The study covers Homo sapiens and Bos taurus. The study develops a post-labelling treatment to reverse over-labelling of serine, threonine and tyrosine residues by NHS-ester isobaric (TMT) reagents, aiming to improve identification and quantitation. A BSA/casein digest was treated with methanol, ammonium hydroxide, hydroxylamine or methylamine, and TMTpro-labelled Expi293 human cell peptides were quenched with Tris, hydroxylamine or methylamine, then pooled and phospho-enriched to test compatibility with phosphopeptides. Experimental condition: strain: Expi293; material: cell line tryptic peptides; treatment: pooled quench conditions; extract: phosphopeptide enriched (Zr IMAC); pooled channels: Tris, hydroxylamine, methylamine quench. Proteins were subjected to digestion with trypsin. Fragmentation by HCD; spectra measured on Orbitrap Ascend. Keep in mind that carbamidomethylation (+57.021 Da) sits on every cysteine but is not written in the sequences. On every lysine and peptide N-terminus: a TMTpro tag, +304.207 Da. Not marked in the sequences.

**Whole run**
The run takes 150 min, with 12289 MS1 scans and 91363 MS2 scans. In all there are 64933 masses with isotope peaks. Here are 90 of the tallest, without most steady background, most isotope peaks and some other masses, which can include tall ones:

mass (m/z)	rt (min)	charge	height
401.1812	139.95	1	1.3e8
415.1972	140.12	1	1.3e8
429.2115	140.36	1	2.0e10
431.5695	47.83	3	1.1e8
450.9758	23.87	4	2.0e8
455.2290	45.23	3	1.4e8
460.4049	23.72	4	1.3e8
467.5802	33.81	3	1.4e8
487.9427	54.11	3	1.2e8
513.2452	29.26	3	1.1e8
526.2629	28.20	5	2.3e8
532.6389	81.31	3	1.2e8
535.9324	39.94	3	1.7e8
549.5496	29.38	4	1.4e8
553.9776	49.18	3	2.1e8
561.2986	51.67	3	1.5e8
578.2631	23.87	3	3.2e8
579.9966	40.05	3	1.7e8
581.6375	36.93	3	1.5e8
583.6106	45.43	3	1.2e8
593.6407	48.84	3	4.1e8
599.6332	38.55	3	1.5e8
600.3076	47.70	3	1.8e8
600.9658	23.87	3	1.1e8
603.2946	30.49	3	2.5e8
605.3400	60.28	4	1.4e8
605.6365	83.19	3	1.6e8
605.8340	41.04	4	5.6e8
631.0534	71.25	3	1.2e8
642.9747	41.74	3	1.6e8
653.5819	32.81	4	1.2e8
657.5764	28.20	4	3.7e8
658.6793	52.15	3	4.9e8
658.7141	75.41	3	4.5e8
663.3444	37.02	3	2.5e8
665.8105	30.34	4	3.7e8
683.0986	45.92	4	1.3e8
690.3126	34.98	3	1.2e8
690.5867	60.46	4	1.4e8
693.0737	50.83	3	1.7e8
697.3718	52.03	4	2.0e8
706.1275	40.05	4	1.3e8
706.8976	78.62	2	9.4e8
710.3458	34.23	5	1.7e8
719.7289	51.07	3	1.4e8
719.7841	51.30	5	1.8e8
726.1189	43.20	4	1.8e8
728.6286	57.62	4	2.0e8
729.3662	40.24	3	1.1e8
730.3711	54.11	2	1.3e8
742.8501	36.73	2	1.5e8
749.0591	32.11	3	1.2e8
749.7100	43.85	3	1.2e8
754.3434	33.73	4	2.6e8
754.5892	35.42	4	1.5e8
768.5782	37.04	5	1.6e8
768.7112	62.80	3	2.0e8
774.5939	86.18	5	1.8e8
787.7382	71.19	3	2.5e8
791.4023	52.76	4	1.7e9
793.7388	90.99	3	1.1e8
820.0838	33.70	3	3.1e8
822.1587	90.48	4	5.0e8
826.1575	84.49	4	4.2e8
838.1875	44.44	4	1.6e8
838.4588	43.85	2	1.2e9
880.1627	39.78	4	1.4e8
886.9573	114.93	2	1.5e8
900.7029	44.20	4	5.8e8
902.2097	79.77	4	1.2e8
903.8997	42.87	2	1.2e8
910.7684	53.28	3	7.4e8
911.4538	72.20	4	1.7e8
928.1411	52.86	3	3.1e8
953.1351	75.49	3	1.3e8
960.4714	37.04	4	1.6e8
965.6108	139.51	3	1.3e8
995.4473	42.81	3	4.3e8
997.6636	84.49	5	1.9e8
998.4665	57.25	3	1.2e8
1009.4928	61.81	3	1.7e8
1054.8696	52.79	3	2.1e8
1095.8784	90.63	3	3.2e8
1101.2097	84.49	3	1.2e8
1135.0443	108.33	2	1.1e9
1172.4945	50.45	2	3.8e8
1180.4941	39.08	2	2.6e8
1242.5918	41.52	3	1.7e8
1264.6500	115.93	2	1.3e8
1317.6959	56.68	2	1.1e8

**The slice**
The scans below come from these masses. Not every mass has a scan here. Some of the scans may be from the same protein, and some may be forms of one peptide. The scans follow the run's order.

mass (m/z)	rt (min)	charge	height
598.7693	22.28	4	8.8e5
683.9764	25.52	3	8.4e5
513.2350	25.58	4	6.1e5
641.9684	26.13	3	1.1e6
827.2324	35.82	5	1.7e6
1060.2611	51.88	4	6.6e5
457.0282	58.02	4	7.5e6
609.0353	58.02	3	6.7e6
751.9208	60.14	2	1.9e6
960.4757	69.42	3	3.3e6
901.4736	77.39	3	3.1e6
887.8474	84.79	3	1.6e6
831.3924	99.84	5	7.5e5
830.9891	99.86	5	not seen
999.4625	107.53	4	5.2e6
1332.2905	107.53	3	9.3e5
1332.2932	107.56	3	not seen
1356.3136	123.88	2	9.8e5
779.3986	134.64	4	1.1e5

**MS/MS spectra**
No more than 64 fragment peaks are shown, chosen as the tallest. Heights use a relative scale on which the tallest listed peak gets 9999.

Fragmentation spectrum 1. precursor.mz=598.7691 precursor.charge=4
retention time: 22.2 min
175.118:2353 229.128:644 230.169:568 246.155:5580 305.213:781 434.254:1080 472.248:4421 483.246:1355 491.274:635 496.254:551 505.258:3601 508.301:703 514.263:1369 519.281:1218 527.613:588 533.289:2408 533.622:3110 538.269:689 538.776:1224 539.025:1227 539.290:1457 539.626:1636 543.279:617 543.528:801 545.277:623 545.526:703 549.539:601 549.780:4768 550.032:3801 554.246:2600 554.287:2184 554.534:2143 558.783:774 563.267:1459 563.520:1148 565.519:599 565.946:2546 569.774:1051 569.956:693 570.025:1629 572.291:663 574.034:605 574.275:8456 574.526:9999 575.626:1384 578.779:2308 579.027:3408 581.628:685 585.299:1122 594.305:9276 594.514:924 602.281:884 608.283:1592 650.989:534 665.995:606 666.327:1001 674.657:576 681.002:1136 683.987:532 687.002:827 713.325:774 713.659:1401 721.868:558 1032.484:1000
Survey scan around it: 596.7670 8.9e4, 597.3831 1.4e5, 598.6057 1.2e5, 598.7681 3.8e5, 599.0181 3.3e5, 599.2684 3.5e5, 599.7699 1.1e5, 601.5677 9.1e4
Potential peptides:
1) EGQGGAGRTS(+79.97)PGGRTS(+79.97)PEAR - moderate
2) EGQGGAGRTS(+79.97)PGGRT(+79.97)SPEAR - very low
The peaks do not settle the modification site.
Marked peaks for the leading candidate: 574.53 = parent-H3PO4(4+) iso1, 594.31 = b10-H3PO4(2+), 574.28 = parent-H3PO4(4+), 246.16 = y2, 472.25 = y4, 505.26 = y10-H3PO4(2+), 554.25 = y10(2+), 175.12 = y1, 434.25 = b1, 594.51 = parent-NH3(4+), 305.21 = tag ion, 229.13 = y2-NH3, 491.27 = b2

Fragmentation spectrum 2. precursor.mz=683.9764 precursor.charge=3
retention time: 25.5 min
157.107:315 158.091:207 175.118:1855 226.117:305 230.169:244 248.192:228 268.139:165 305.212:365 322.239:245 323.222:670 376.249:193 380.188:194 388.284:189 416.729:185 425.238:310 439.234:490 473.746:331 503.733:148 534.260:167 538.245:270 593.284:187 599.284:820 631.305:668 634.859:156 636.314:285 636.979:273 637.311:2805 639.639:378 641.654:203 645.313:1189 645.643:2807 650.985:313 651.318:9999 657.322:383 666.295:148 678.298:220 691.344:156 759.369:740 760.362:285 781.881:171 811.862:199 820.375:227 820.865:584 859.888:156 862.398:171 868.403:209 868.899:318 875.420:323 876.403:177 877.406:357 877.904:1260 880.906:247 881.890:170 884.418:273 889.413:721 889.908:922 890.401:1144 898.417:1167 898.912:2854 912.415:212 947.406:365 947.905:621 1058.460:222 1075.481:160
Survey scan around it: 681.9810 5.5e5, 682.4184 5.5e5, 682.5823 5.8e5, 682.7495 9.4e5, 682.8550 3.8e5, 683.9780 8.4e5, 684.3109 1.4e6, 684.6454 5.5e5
Potential peptides:
1) ASREES(+79.97)WESGRSER - high
Marked peaks: 651.32 = parent-H3PO4(3+), 175.12 = y1, 890.40 = b13-H3PO4(2+) iso2, 889.91 = b13-H3PO4(2+) iso1, 889.41 = b13-H3PO4(2+), 631.31 = b8-H3PO4(2+), 439.23 = b5(2+), 305.21 = tag ion, 473.75 = b6-H3PO4(2+), 157.11 = y1-H2O, 538.25 = y9-H3PO4(2+), 820.38 = y7, 678.30 = parent-NH3(3+), 158.09 = y1-NH3, 376.25 = b1, 1075.48 = y9-H3PO4, 691.34 = y6, 503.73 = y8(2+)

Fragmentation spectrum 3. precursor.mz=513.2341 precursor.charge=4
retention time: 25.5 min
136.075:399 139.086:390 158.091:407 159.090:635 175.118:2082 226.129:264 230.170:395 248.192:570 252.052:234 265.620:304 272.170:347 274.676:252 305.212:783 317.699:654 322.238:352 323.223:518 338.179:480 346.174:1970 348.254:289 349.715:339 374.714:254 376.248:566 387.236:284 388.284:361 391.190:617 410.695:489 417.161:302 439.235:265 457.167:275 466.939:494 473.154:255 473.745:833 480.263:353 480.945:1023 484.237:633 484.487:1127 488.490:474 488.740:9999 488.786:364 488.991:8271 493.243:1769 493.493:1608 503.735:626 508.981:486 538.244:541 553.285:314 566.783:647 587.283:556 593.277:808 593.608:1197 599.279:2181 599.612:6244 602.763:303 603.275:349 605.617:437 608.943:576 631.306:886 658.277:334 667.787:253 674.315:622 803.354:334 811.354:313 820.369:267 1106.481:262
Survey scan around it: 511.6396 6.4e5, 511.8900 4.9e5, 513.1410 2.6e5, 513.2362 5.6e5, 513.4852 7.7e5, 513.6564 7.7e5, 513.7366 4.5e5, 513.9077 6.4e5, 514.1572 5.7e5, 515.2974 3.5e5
The same neutral mass as scan 2, at another charge and at about the same time. Shared peaks include that scan's b1, b5(2+), y1 and y8(2+).
Potential peptides:
1) ASREES(+79.97)WESGRSER - very high
Marked peaks: 488.74 = parent-H3PO4(4+), 488.99 = parent-H3PO4(4+) iso1, 175.12 = y1, 346.17 = y6(2+), 631.31 = b8-H3PO4(2+), 473.75 = b6-H3PO4(2+), 305.21 = tag ion, 566.78 = b7-H3PO4(2+), 159.09 = imm(W), 503.74 = y8(2+), 674.32 = y6-NH3, 391.19 = y3, 376.25 = b1, 587.28 = y5-NH3, 538.24 = y9-H3PO4(2+), 410.70 = y7(2+), 508.98 = parent-NH3(4+), 158.09 = y1-NH3, 803.35 = y7-NH3, 602.76 = y10-H3PO4(2+), 348.25 = a1, 439.24 = b5(2+), 374.71 = b4(2+)

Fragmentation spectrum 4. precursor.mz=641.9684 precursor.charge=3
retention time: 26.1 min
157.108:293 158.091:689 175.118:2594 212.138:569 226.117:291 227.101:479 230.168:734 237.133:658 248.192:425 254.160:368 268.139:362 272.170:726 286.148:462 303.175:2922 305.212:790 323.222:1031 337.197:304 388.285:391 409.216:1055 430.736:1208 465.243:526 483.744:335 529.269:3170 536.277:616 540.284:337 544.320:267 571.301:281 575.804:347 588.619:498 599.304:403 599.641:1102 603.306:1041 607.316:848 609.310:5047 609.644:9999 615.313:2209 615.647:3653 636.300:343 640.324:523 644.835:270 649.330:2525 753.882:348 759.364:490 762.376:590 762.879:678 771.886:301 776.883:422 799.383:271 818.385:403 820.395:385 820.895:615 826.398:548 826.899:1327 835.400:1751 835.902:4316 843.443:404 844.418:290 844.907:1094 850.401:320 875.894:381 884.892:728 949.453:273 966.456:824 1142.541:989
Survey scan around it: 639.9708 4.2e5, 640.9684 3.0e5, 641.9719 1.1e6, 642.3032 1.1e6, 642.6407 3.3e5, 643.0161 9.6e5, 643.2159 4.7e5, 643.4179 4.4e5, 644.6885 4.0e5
Potential peptides:
1) CAAPRPPSSS(+79.97)PEQR - moderate
2) CAAPRPPSS(+79.97)SPEQR - very low
The peaks do not settle the modification site.
Marked peaks for the leading candidate: 609.64 = parent-H3PO4(3+) iso1, 609.31 = parent-H3PO4(3+), 529.27 = y4, 303.18 = y2, 175.12 = y1, 649.33 = b10-H3PO4(2+), 430.74 = b5(2+), 607.32 = b3, 966.46 = y9-H3PO4, 305.21 = tag ion, 158.09 = y1-NH3, 762.88 = b12-H3PO4(2+) iso1, 536.28 = b2, 762.38 = b12-H3PO4(2+), 826.40 = b13-H3PO4(2+), 465.24 = b1, 286.15 = y2-NH3, 843.44 = b5-NH3, 636.30 = parent-NH3(3+), 157.11 = y1-H2O, 571.30 = b8(2+)

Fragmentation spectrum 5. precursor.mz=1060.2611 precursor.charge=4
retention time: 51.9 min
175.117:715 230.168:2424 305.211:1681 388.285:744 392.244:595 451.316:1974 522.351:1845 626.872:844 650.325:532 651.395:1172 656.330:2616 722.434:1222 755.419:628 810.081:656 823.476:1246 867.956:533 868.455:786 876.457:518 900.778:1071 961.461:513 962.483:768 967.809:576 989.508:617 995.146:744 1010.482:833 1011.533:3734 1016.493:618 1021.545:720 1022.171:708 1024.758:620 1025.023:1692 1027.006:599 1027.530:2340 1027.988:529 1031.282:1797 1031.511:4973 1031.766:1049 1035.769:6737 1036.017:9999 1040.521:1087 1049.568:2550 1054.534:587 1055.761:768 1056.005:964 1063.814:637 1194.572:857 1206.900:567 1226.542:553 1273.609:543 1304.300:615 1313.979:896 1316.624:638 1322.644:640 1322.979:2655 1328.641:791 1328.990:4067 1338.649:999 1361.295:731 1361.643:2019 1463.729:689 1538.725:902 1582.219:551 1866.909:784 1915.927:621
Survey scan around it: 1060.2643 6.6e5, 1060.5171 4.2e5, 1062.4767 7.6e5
Potential peptides:
1) SEEGKLS(+79.97)TSQDAACKDAEECPETAEAK - low
2) SEEGKLSTS(+79.97)QDAACKDAEECPETAEAK - low
3) SEEGKLST(+79.97)SQDAACKDAEECPETAEAK - very low
The peaks do not settle the modification site.
Marked peaks for the leading candidate: 1036.02 = parent-H3PO4(4+) iso1, 1035.77 = parent-H3PO4(4+), 1049.57 = y7, 451.32 = y1, 522.35 = y2, 305.21 = tag ion, 823.48 = y5, 722.43 = y4, 651.40 = y3, 900.78 = b16(3+), 1338.65 = y9, 1056.01 = parent-NH3(4+), 1538.73 = y11, 1194.57 = y16(2+), 626.87 = b6(2+), 1010.48 = b19(3+), 1055.76 = parent-H2O(4+), 1063.81 = b20(3+), 755.42 = b9-H3PO4(2+), 392.24 = b1, 650.33 = b3, 961.46 = b12(2+)

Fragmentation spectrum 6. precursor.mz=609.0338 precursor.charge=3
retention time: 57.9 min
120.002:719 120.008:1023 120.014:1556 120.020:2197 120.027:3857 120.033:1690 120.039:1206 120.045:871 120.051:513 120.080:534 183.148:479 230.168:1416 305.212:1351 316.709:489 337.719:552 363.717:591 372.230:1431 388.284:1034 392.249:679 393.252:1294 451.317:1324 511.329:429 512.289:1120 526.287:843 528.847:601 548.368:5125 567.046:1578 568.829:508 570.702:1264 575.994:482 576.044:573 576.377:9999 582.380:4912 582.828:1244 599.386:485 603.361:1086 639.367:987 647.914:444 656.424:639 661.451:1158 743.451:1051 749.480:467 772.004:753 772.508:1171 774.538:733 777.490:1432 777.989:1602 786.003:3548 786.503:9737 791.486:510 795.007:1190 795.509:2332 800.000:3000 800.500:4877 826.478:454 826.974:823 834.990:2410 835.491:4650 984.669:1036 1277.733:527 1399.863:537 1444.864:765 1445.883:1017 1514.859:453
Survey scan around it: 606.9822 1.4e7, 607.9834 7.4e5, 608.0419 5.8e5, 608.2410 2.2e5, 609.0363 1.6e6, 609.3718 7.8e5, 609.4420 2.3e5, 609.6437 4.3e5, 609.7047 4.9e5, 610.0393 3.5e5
Potential peptides:
1) GRRS(+79.97)PILLPK - very high
Marked peaks: 576.38 = parent-H3PO4(3+), 548.37 = y2, 372.23 = b4-H3PO4(2+), 305.21 = tag ion, 451.32 = y1, 582.83 = b7(2+), 661.45 = y3, 603.36 = parent-NH3(3+), 743.45 = b4-H3PO4, 984.67 = y6, 639.37 = b8(2+), 526.29 = b6(2+), 774.54 = y4, 656.42 = b3-H2O, 337.72 = b3(2+), 1277.73 = b8

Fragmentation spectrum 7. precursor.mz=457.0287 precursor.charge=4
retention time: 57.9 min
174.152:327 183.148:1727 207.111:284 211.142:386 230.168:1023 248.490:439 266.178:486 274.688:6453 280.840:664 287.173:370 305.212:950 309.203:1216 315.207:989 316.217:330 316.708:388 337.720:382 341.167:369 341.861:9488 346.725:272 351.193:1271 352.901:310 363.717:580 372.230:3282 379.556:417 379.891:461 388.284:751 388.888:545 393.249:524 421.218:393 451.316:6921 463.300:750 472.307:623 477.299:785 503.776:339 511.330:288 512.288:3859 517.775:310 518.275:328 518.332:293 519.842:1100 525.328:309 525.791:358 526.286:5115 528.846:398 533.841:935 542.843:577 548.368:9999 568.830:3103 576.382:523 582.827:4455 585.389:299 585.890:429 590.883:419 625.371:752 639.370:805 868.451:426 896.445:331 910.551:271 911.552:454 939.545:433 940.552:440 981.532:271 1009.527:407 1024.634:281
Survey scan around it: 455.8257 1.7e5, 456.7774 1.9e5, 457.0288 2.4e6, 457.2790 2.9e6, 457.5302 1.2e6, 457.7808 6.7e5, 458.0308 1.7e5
Same neutral mass as scan 6, in a different charge state and at about the same time. Recurring here: that scan's b3(2+), b6(2+), b7(2+), b8(2+), y1 and y2.
Potential peptides:
1) GRRS(+79.97)PILLPK - very high
Marked peaks: 548.37 = y2, 451.32 = y1, 274.69 = y2(2+), 526.29 = b6(2+), 582.83 = b7(2+), 372.23 = b4-H3PO4(2+), 183.15 = int. PI-CO, 351.19 = b6(3+), 305.21 = tag ion, 533.84 = b7-H3PO4(2+), 639.37 = b8(2+), 477.30 = b6-H3PO4(2+), 388.89 = b7(3+), 266.18 = y2-NH3(2+), 421.22 = b4(2+), 211.14 = int. PI, 337.72 = b3(2+), 518.28 = b6-NH3(2+) iso1, 517.78 = b6-NH3(2+), 518.33 = b2

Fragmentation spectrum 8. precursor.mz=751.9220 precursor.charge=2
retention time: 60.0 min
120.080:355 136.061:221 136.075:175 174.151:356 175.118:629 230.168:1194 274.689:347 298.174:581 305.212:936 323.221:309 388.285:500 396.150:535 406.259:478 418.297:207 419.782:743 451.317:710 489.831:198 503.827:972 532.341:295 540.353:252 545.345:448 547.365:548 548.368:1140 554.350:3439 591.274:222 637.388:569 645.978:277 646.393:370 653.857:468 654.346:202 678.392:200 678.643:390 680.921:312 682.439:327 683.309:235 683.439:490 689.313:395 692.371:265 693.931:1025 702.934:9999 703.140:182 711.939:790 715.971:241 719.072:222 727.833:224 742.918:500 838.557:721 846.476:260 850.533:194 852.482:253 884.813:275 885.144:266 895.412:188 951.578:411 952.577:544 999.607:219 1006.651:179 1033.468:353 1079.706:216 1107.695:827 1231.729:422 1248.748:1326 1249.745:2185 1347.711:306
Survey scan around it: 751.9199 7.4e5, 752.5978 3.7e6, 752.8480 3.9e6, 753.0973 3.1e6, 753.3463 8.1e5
Potential peptides:
1) TKPATPS(+79.97)L - very high
Marked peaks: 702.93 = parent-H3PO4(2+), 554.35 = b5(2+), 503.83 = b4(2+), 305.21 = tag ion, 1107.70 = b5, 838.56 = b2, 298.17 = y3-H3PO4, 637.39 = b7-H3PO4(2+), 396.15 = y3, 742.92 = parent-H2O(2+), 406.26 = b1, 545.35 = b5-H2O(2+), 999.61 = y7-H3PO4, 1006.65 = b4

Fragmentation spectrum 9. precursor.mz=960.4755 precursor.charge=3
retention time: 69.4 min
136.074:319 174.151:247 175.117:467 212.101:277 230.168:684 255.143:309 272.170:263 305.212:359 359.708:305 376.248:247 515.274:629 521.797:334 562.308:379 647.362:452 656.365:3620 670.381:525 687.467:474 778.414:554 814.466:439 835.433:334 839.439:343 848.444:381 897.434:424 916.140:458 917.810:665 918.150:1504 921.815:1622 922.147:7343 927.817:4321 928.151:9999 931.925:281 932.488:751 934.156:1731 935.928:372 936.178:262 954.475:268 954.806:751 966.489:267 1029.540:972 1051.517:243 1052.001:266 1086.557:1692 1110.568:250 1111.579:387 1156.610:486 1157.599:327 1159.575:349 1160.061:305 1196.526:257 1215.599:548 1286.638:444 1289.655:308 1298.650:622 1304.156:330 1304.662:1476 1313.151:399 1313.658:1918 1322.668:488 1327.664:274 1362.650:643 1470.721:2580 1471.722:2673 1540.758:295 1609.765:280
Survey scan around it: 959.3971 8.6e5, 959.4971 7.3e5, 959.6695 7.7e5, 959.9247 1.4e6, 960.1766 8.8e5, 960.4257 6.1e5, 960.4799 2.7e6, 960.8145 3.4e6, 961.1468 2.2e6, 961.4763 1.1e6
Potential peptides:
1) AADRLPNLSS(+79.97)PSAEGPPGPPSGPAPR - moderate
2) AADRLPNLS(+79.97)SPSAEGPPGPPSGPAPR - very low
The peaks do not settle the modification site.
Marked peaks for the leading candidate: 928.15 = parent-H3PO4(3+) iso1, 927.82 = parent-H3PO4(3+), 656.37 = b10-H3PO4(2+), 1471.72 = y16 iso1, 1470.72 = y16, 1086.56 = y12, 1029.54 = y11, 932.49 = y10, 954.81 = parent-NH3(3+), 515.27 = y11(2+), 778.41 = y8, 1215.60 = y13, 175.12 = y1, 1286.64 = y14, 814.47 = b5-NH3, 897.43 = b14(2+), 848.44 = b14-H3PO4(2+), 562.31 = b3, 305.21 = tag ion, 835.43 = y9, 521.80 = b7(2+), 1304.16 = b25-H3PO4(2+), 255.14 = y2-NH3, 359.71 = b4(2+), 954.48 = parent-H2O(3+), 272.17 = y2, 1110.57 = y23-H3PO4(2+), 376.25 = b1, 1051.52 = b18(2+)

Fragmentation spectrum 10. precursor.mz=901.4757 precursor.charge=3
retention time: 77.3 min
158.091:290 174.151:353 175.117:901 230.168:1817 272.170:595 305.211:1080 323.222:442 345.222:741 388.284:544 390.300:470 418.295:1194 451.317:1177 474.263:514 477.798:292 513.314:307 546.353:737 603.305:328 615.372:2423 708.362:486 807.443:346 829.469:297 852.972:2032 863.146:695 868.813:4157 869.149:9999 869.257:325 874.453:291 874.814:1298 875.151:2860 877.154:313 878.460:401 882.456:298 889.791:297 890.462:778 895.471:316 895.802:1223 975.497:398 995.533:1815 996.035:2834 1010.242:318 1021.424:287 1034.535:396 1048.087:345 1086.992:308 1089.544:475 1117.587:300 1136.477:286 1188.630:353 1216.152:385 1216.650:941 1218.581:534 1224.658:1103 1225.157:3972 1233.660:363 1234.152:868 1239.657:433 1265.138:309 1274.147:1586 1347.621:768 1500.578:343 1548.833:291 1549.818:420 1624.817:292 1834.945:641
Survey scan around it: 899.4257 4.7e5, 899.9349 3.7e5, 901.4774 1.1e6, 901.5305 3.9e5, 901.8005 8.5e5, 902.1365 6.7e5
Potential peptides:
1) LQS(+79.97)PIKEENTTAVEEIGR - very high
Marked peaks: 869.15 = parent-H3PO4(3+) iso1, 868.81 = parent-H3PO4(3+), 996.04 = y15(2+) iso1, 615.37 = b3-H3PO4, 995.53 = y15(2+), 895.80 = parent-NH3(3+), 418.30 = b1, 305.21 = tag ion, 175.12 = y1, 890.46 = y13(2+), 1347.62 = y12, 345.22 = y3, 546.35 = b2, 1218.58 = y11, 474.26 = y4, 1089.54 = y10, 390.30 = a1, 975.50 = y9, 807.44 = b8(2+), 603.31 = y5, 895.47 = parent-H2O(3+), 874.45 = y8, 158.09 = y1-NH3

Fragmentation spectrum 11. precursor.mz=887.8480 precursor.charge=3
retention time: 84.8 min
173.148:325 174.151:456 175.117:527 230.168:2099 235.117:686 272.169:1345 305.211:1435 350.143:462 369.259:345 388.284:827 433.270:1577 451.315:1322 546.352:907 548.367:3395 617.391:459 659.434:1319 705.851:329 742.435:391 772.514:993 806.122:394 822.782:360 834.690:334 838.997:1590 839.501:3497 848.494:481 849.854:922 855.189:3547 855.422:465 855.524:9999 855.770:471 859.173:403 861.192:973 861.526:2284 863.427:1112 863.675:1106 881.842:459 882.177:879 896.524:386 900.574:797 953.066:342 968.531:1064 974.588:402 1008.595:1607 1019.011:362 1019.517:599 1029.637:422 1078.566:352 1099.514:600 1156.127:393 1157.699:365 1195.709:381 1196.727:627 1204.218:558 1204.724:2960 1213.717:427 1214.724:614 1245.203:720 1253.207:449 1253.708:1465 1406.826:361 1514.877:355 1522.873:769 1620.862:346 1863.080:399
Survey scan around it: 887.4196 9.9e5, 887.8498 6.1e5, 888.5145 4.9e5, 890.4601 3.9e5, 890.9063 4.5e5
Potential peptides:
1) QLLLQQQTSGLKS(+79.97)PK - high
Marked peaks: 855.52 = parent-H3PO4(3+) iso1, 855.19 = parent-H3PO4(3+), 548.37 = y2, 1008.60 = b13-H3PO4(2+), 433.27 = b1, 305.21 = tag ion, 451.32 = y1, 659.43 = b3, 772.51 = b4, 546.35 = b2, 882.18 = parent-NH3(3+), 900.57 = b5, 617.39 = y3-H3PO4, 881.84 = parent-H2O(3+), 896.52 = y11-H3PO4(2+), 1514.88 = b11, 953.07 = y12-H3PO4(2+)

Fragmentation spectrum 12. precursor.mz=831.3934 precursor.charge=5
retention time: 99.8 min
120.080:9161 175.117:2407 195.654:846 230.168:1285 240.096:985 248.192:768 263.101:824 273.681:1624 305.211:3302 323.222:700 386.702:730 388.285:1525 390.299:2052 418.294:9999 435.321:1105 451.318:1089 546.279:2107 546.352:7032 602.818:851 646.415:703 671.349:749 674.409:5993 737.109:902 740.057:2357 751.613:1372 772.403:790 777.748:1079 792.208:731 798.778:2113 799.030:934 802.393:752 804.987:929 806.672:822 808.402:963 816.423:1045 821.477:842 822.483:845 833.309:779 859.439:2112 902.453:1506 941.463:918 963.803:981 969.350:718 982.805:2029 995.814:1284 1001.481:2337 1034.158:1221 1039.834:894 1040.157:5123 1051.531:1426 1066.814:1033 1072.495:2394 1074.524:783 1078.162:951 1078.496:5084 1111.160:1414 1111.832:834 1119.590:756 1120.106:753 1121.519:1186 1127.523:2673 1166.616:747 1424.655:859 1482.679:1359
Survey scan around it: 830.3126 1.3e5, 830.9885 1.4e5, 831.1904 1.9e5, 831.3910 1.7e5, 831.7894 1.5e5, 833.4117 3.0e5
Potential peptides:
1) IQQFDDGGS(+79.97)DEEDIWEEKHIAFTPESQRR as its M+2 isotope - high
Marked peaks: 418.29 = b1, 120.08 = imm(F), 546.35 = b2, 674.41 = b3, 305.21 = tag ion, 175.12 = y1, 740.06 = y15(3+), 546.28 = y9(2+), 390.30 = a1, 1051.53 = b6, 777.75 = y16(3+), 602.82 = y10(2+), 822.48 = b4 iso1, 821.48 = b4, 263.10 = int. FD, 772.40 = y6, 1074.52 = y9-NH3, 671.35 = y11(2+), 386.70 = y6(2+), 646.42 = a3

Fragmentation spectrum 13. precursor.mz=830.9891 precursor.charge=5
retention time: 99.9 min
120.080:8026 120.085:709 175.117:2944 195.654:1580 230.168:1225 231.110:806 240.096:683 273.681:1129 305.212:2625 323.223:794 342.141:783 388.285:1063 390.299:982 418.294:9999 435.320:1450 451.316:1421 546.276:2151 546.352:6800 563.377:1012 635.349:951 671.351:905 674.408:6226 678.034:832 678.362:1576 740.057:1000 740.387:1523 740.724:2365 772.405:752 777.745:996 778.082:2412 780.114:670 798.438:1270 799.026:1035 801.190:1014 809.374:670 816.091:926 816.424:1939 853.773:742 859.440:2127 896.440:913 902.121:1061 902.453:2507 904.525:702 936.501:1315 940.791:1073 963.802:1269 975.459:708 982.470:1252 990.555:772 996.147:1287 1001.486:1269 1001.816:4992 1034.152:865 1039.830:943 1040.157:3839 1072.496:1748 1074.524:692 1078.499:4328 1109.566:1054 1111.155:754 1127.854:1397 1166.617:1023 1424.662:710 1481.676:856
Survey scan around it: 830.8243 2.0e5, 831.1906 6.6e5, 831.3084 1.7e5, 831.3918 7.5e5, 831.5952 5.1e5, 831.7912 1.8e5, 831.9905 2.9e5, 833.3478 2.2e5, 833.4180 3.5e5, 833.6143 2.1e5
Potential peptides:
1) IQQFDDGGS(+79.97)DEEDIWEEKHIAFTPESQRR - very high
Marked peaks: 418.29 = b1, 120.08 = imm(F), 546.35 = b2, 674.41 = b3, 175.12 = y1, 305.21 = tag ion, 902.45 = y19(3+) iso1, 778.08 = y16(3+) iso1, 740.72 = y15(3+) iso2, 546.28 = y9(2+), 816.42 = y17(3+) iso1, 1072.50 = y24(3+), 678.36 = y14(3+) iso1, 740.39 = y15(3+) iso1, 936.50 = b5, 996.15 = y21(3+), 902.12 = y19(3+), 1109.57 = y15(2+), 740.06 = y15(3+), 777.75 = y16(3+), 390.30 = a1, 816.09 = y17(3+), 671.35 = y11(2+), 1034.15 = y23(3+), 678.03 = y14(3+), 772.41 = y6, 1074.52 = y9-NH3

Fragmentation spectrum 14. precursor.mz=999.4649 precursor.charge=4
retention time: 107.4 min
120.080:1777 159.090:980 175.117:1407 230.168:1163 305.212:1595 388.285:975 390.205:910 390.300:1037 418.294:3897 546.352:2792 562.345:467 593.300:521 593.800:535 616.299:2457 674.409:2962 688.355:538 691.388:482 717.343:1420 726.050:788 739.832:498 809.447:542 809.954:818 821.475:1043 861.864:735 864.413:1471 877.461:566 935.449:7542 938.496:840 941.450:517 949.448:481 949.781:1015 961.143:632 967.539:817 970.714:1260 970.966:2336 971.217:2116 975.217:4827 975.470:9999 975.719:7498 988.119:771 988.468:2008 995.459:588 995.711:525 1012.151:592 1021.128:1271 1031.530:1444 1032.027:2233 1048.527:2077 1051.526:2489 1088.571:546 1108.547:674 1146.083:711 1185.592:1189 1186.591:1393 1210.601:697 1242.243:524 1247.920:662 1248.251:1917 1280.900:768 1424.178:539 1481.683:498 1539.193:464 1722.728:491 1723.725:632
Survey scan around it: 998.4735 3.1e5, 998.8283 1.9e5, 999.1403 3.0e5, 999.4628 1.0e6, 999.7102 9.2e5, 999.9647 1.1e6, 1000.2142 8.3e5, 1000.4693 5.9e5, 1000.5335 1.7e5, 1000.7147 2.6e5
Against scan 13, this peptide measures about 156.08 Da lighter. Recurring here: scan 13's b1, b2, b3 and y1. Shifted by that mass, divided by the ion's charge: that scan's y11(2+) to 593.30 (y10(2+) here), y15(2+) to 1031.53 (y14(2+) here).
Potential peptides:
1) IQQFDDGGS(+79.97)DEEDIWEEKHIAFTPESQR - very high
Marked peaks: 935.45 = y8, 418.29 = b1, 674.41 = b3, 546.35 = b2, 1051.53 = b6, 616.30 = y5, 1032.03 = y14(2+) iso1, 1048.53 = y9, 120.08 = imm(F), 305.21 = tag ion, 864.41 = y7, 1031.53 = y14(2+), 717.34 = y6, 175.12 = y1, 1186.59 = y10 iso1, 1185.59 = y10, 821.48 = b4, 390.30 = a1, 159.09 = imm(W), 390.21 = y3, 938.50 = y13(2+), 809.95 = y11(2+) iso1, 1108.55 = b7, 1723.73 = b13-H3PO4 iso1, 877.46 = int. WEEK, 809.45 = y11(2+), 593.80 = y10(2+) iso1, 593.30 = y10(2+), 1722.73 = b13-H3PO4, 691.39 = int. EEK, 562.35 = int. EK

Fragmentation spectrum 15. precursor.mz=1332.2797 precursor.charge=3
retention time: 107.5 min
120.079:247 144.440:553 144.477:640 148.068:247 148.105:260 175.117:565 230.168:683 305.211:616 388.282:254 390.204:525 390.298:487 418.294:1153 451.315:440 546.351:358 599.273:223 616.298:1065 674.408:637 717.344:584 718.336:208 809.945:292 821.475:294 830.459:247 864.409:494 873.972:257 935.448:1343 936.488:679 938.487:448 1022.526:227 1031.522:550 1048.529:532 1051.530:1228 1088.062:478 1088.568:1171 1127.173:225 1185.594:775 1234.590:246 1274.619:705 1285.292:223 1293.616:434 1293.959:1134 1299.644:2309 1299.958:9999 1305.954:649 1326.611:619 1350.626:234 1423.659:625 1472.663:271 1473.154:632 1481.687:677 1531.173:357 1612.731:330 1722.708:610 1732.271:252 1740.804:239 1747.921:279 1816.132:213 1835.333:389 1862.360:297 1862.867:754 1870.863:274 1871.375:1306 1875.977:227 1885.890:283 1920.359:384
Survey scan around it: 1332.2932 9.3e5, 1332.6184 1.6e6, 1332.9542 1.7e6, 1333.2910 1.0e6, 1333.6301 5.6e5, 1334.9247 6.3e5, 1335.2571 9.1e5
The same neutral mass as scan 14, in a different charge state and at about the same time. Shared peaks include scan 14's y5, y6, y7, y8, y9, y10, y13(2+) and y14(2+).
Potential peptides:
1) IQQFDDGGS(+79.97)DEEDIWEEKHIAFTPESQR - very high
Marked peaks: 935.45 = y8, 1051.53 = b6, 1088.57 = y15(2+) iso1, 418.29 = b1, 616.30 = y5, 1185.59 = y10, 1274.62 = y18(2+), 674.41 = b3, 1473.15 = y22(2+) iso1, 1423.66 = y22-H3PO4(2+), 1326.61 = parent-NH3(3+), 305.21 = tag ion, 1722.71 = b13-H3PO4, 717.34 = y6, 175.12 = y1, 1031.52 = y14(2+), 1048.53 = y9, 390.20 = y3, 864.41 = y7, 390.30 = a1, 1088.06 = y15(2+), 938.49 = y13(2+), 546.35 = b2, 821.48 = b4, 1472.66 = y22(2+), 873.97 = y12(2+), 120.08 = imm(F), 1234.59 = b9-H3PO4, 1022.53 = y14-H2O(2+), 1875.98 = y13, 599.27 = y5-NH3

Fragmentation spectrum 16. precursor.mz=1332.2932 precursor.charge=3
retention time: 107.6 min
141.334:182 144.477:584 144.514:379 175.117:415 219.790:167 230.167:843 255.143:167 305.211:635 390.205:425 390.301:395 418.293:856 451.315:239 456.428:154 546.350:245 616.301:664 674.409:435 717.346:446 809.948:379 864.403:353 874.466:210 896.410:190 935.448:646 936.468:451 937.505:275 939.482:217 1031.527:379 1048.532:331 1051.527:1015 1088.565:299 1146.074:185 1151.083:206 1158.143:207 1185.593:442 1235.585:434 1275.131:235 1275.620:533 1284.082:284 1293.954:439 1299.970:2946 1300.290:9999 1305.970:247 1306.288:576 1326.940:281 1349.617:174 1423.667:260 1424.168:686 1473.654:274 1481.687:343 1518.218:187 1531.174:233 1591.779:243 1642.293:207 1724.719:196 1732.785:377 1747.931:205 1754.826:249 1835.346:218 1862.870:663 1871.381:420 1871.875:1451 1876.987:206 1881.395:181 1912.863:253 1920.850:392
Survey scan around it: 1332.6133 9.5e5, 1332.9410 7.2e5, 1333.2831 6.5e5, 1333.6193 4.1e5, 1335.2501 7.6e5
The same neutral mass as scan 14, at another charge and at about the same time. The peaks in common include scan 14's y1, y3, y5, y6, y8, y9, y10 and y14(2+).
Potential peptides:
1) IQQFDDGGS(+79.97)DEEDIWEEKHIAFTPESQR - high
Marked peaks: 1051.53 = b6, 418.29 = b1, 1424.17 = y22-H3PO4(2+) iso1, 616.30 = y5, 935.45 = y8, 305.21 = tag ion, 717.35 = y6, 1185.59 = y10, 674.41 = b3, 390.21 = y3, 175.12 = y1, 390.30 = a1, 1031.53 = y14(2+), 1048.53 = y9, 1423.67 = y22-H3PO4(2+), 546.35 = b2, 1349.62 = b10-H3PO4

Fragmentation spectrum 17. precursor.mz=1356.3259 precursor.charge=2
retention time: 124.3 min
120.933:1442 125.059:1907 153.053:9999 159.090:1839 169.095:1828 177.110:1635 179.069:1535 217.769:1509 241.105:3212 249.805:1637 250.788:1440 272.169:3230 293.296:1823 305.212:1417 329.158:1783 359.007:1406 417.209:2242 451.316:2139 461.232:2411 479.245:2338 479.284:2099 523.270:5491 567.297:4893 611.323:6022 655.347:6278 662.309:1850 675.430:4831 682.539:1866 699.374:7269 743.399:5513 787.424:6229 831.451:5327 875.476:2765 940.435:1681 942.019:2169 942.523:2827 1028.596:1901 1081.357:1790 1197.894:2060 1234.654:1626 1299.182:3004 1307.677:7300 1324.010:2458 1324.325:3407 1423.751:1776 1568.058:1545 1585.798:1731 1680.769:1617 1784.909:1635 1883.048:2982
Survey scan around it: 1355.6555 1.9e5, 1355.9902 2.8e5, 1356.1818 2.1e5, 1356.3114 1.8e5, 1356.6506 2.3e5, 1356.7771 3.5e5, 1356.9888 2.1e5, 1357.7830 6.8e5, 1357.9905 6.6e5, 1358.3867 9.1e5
Potential peptides: no reliable match

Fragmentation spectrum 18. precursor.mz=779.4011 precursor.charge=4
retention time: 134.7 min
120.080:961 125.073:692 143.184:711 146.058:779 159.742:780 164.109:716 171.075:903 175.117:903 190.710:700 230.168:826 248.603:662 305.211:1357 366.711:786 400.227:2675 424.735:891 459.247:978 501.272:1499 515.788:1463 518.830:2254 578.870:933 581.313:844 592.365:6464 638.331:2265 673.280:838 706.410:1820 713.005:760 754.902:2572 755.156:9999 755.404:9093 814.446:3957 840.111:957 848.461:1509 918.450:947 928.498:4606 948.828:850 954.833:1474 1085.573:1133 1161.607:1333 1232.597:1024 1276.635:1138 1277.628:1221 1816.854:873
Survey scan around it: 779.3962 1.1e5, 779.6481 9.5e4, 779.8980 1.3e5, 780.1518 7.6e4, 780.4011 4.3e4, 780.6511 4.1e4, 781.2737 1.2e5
Potential peptides:
1) KGLEFPMTDLDMLS(+79.97)PIHTPQR - very high
Marked peaks: 592.37 = b5(2+), 928.50 = b11(2+), 814.45 = b9(2+), 400.23 = y3, 754.90 = parent-H3PO4(4+), 638.33 = y5, 518.83 = b4(2+), 706.41 = b7(2+), 848.46 = y7, 501.27 = y4, 515.79 = y9-H3PO4(2+), 305.21 = tag ion, 1161.61 = y10-H3PO4, 1277.63 = y11-H3PO4 iso1, 1276.64 = y11-H3PO4, 459.25 = y8-H3PO4(2+), 120.08 = imm(F), 175.12 = y1, 424.74 = y7(2+), 581.31 = y10-H3PO4(2+), 673.28 = int. PMTDLD

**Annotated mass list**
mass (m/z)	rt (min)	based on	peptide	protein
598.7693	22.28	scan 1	EGQGGAGRTS(+79.97)PGGRTS(+79.97)PEAR (site uncertain)	BICD2
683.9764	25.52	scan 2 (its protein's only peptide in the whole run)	ASREES(+79.97)WESGRSER	LUC7L (rests on one peptide)
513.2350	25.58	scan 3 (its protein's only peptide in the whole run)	ASREES(+79.97)WESGRSER	LUC7L (rests on one peptide)
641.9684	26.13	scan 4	CAAPRPPSSS(+79.97)PEQR (site uncertain)	PPP6R3
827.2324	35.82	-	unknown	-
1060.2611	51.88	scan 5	SEEGKLS(+79.97)TSQDAACKDAEECPETAEAK (site uncertain)	PPP6R3
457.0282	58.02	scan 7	GRRS(+79.97)PILLPK	BICD2
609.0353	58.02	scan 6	GRRS(+79.97)PILLPK	BICD2
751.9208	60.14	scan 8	TKPATPS(+79.97)L	BICD2
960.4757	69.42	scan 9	AADRLPNLSS(+79.97)PSAEGPPGPPSGPAPR (site uncertain)	TOM1
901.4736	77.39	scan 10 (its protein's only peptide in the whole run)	LQS(+79.97)PIKEENTTAVEEIGR	MBIP (rests on one peptide)
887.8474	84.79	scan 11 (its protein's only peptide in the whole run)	QLLLQQQTSGLKS(+79.97)PK	FOXP2 (rests on one peptide)
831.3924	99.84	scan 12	IQQFDDGGS(+79.97)DEEDIWEEKHIAFTPESQRR as its M+2 isotope	PPP6R3
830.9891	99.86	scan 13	IQQFDDGGS(+79.97)DEEDIWEEKHIAFTPESQRR	PPP6R3
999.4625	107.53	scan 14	IQQFDDGGS(+79.97)DEEDIWEEKHIAFTPESQR	PPP6R3
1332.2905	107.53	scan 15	IQQFDDGGS(+79.97)DEEDIWEEKHIAFTPESQR	PPP6R3
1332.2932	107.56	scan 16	IQQFDDGGS(+79.97)DEEDIWEEKHIAFTPESQR	PPP6R3
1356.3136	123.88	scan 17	unknown	-
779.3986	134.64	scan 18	KGLEFPMTDLDMLS(+79.97)PIHTPQR	TOM1

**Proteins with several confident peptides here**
- Scans 1, 6, 7 and 8: 3 peptides of Protein bicaudal D homolog 2 (BICD2, Q8TD16). These scans cover residues 559-588 and 817-824 of its 824 residues.
- Scans 4, 5, 12, 13, 14, 15 and 16: 4 peptides of Serine/threonine-protein phosphatase 6 regulatory subunit 3 (PPP6R3, Q5H9R7). These scans cover residues 609-637 and 817-857 of its 873 residues.
- Scans 9 and 18: 2 peptides of Target of Myb1 membrane trafficking protein (TOM1, O60784). These scans cover residues 147-167 and 453-478 of its 492 residues.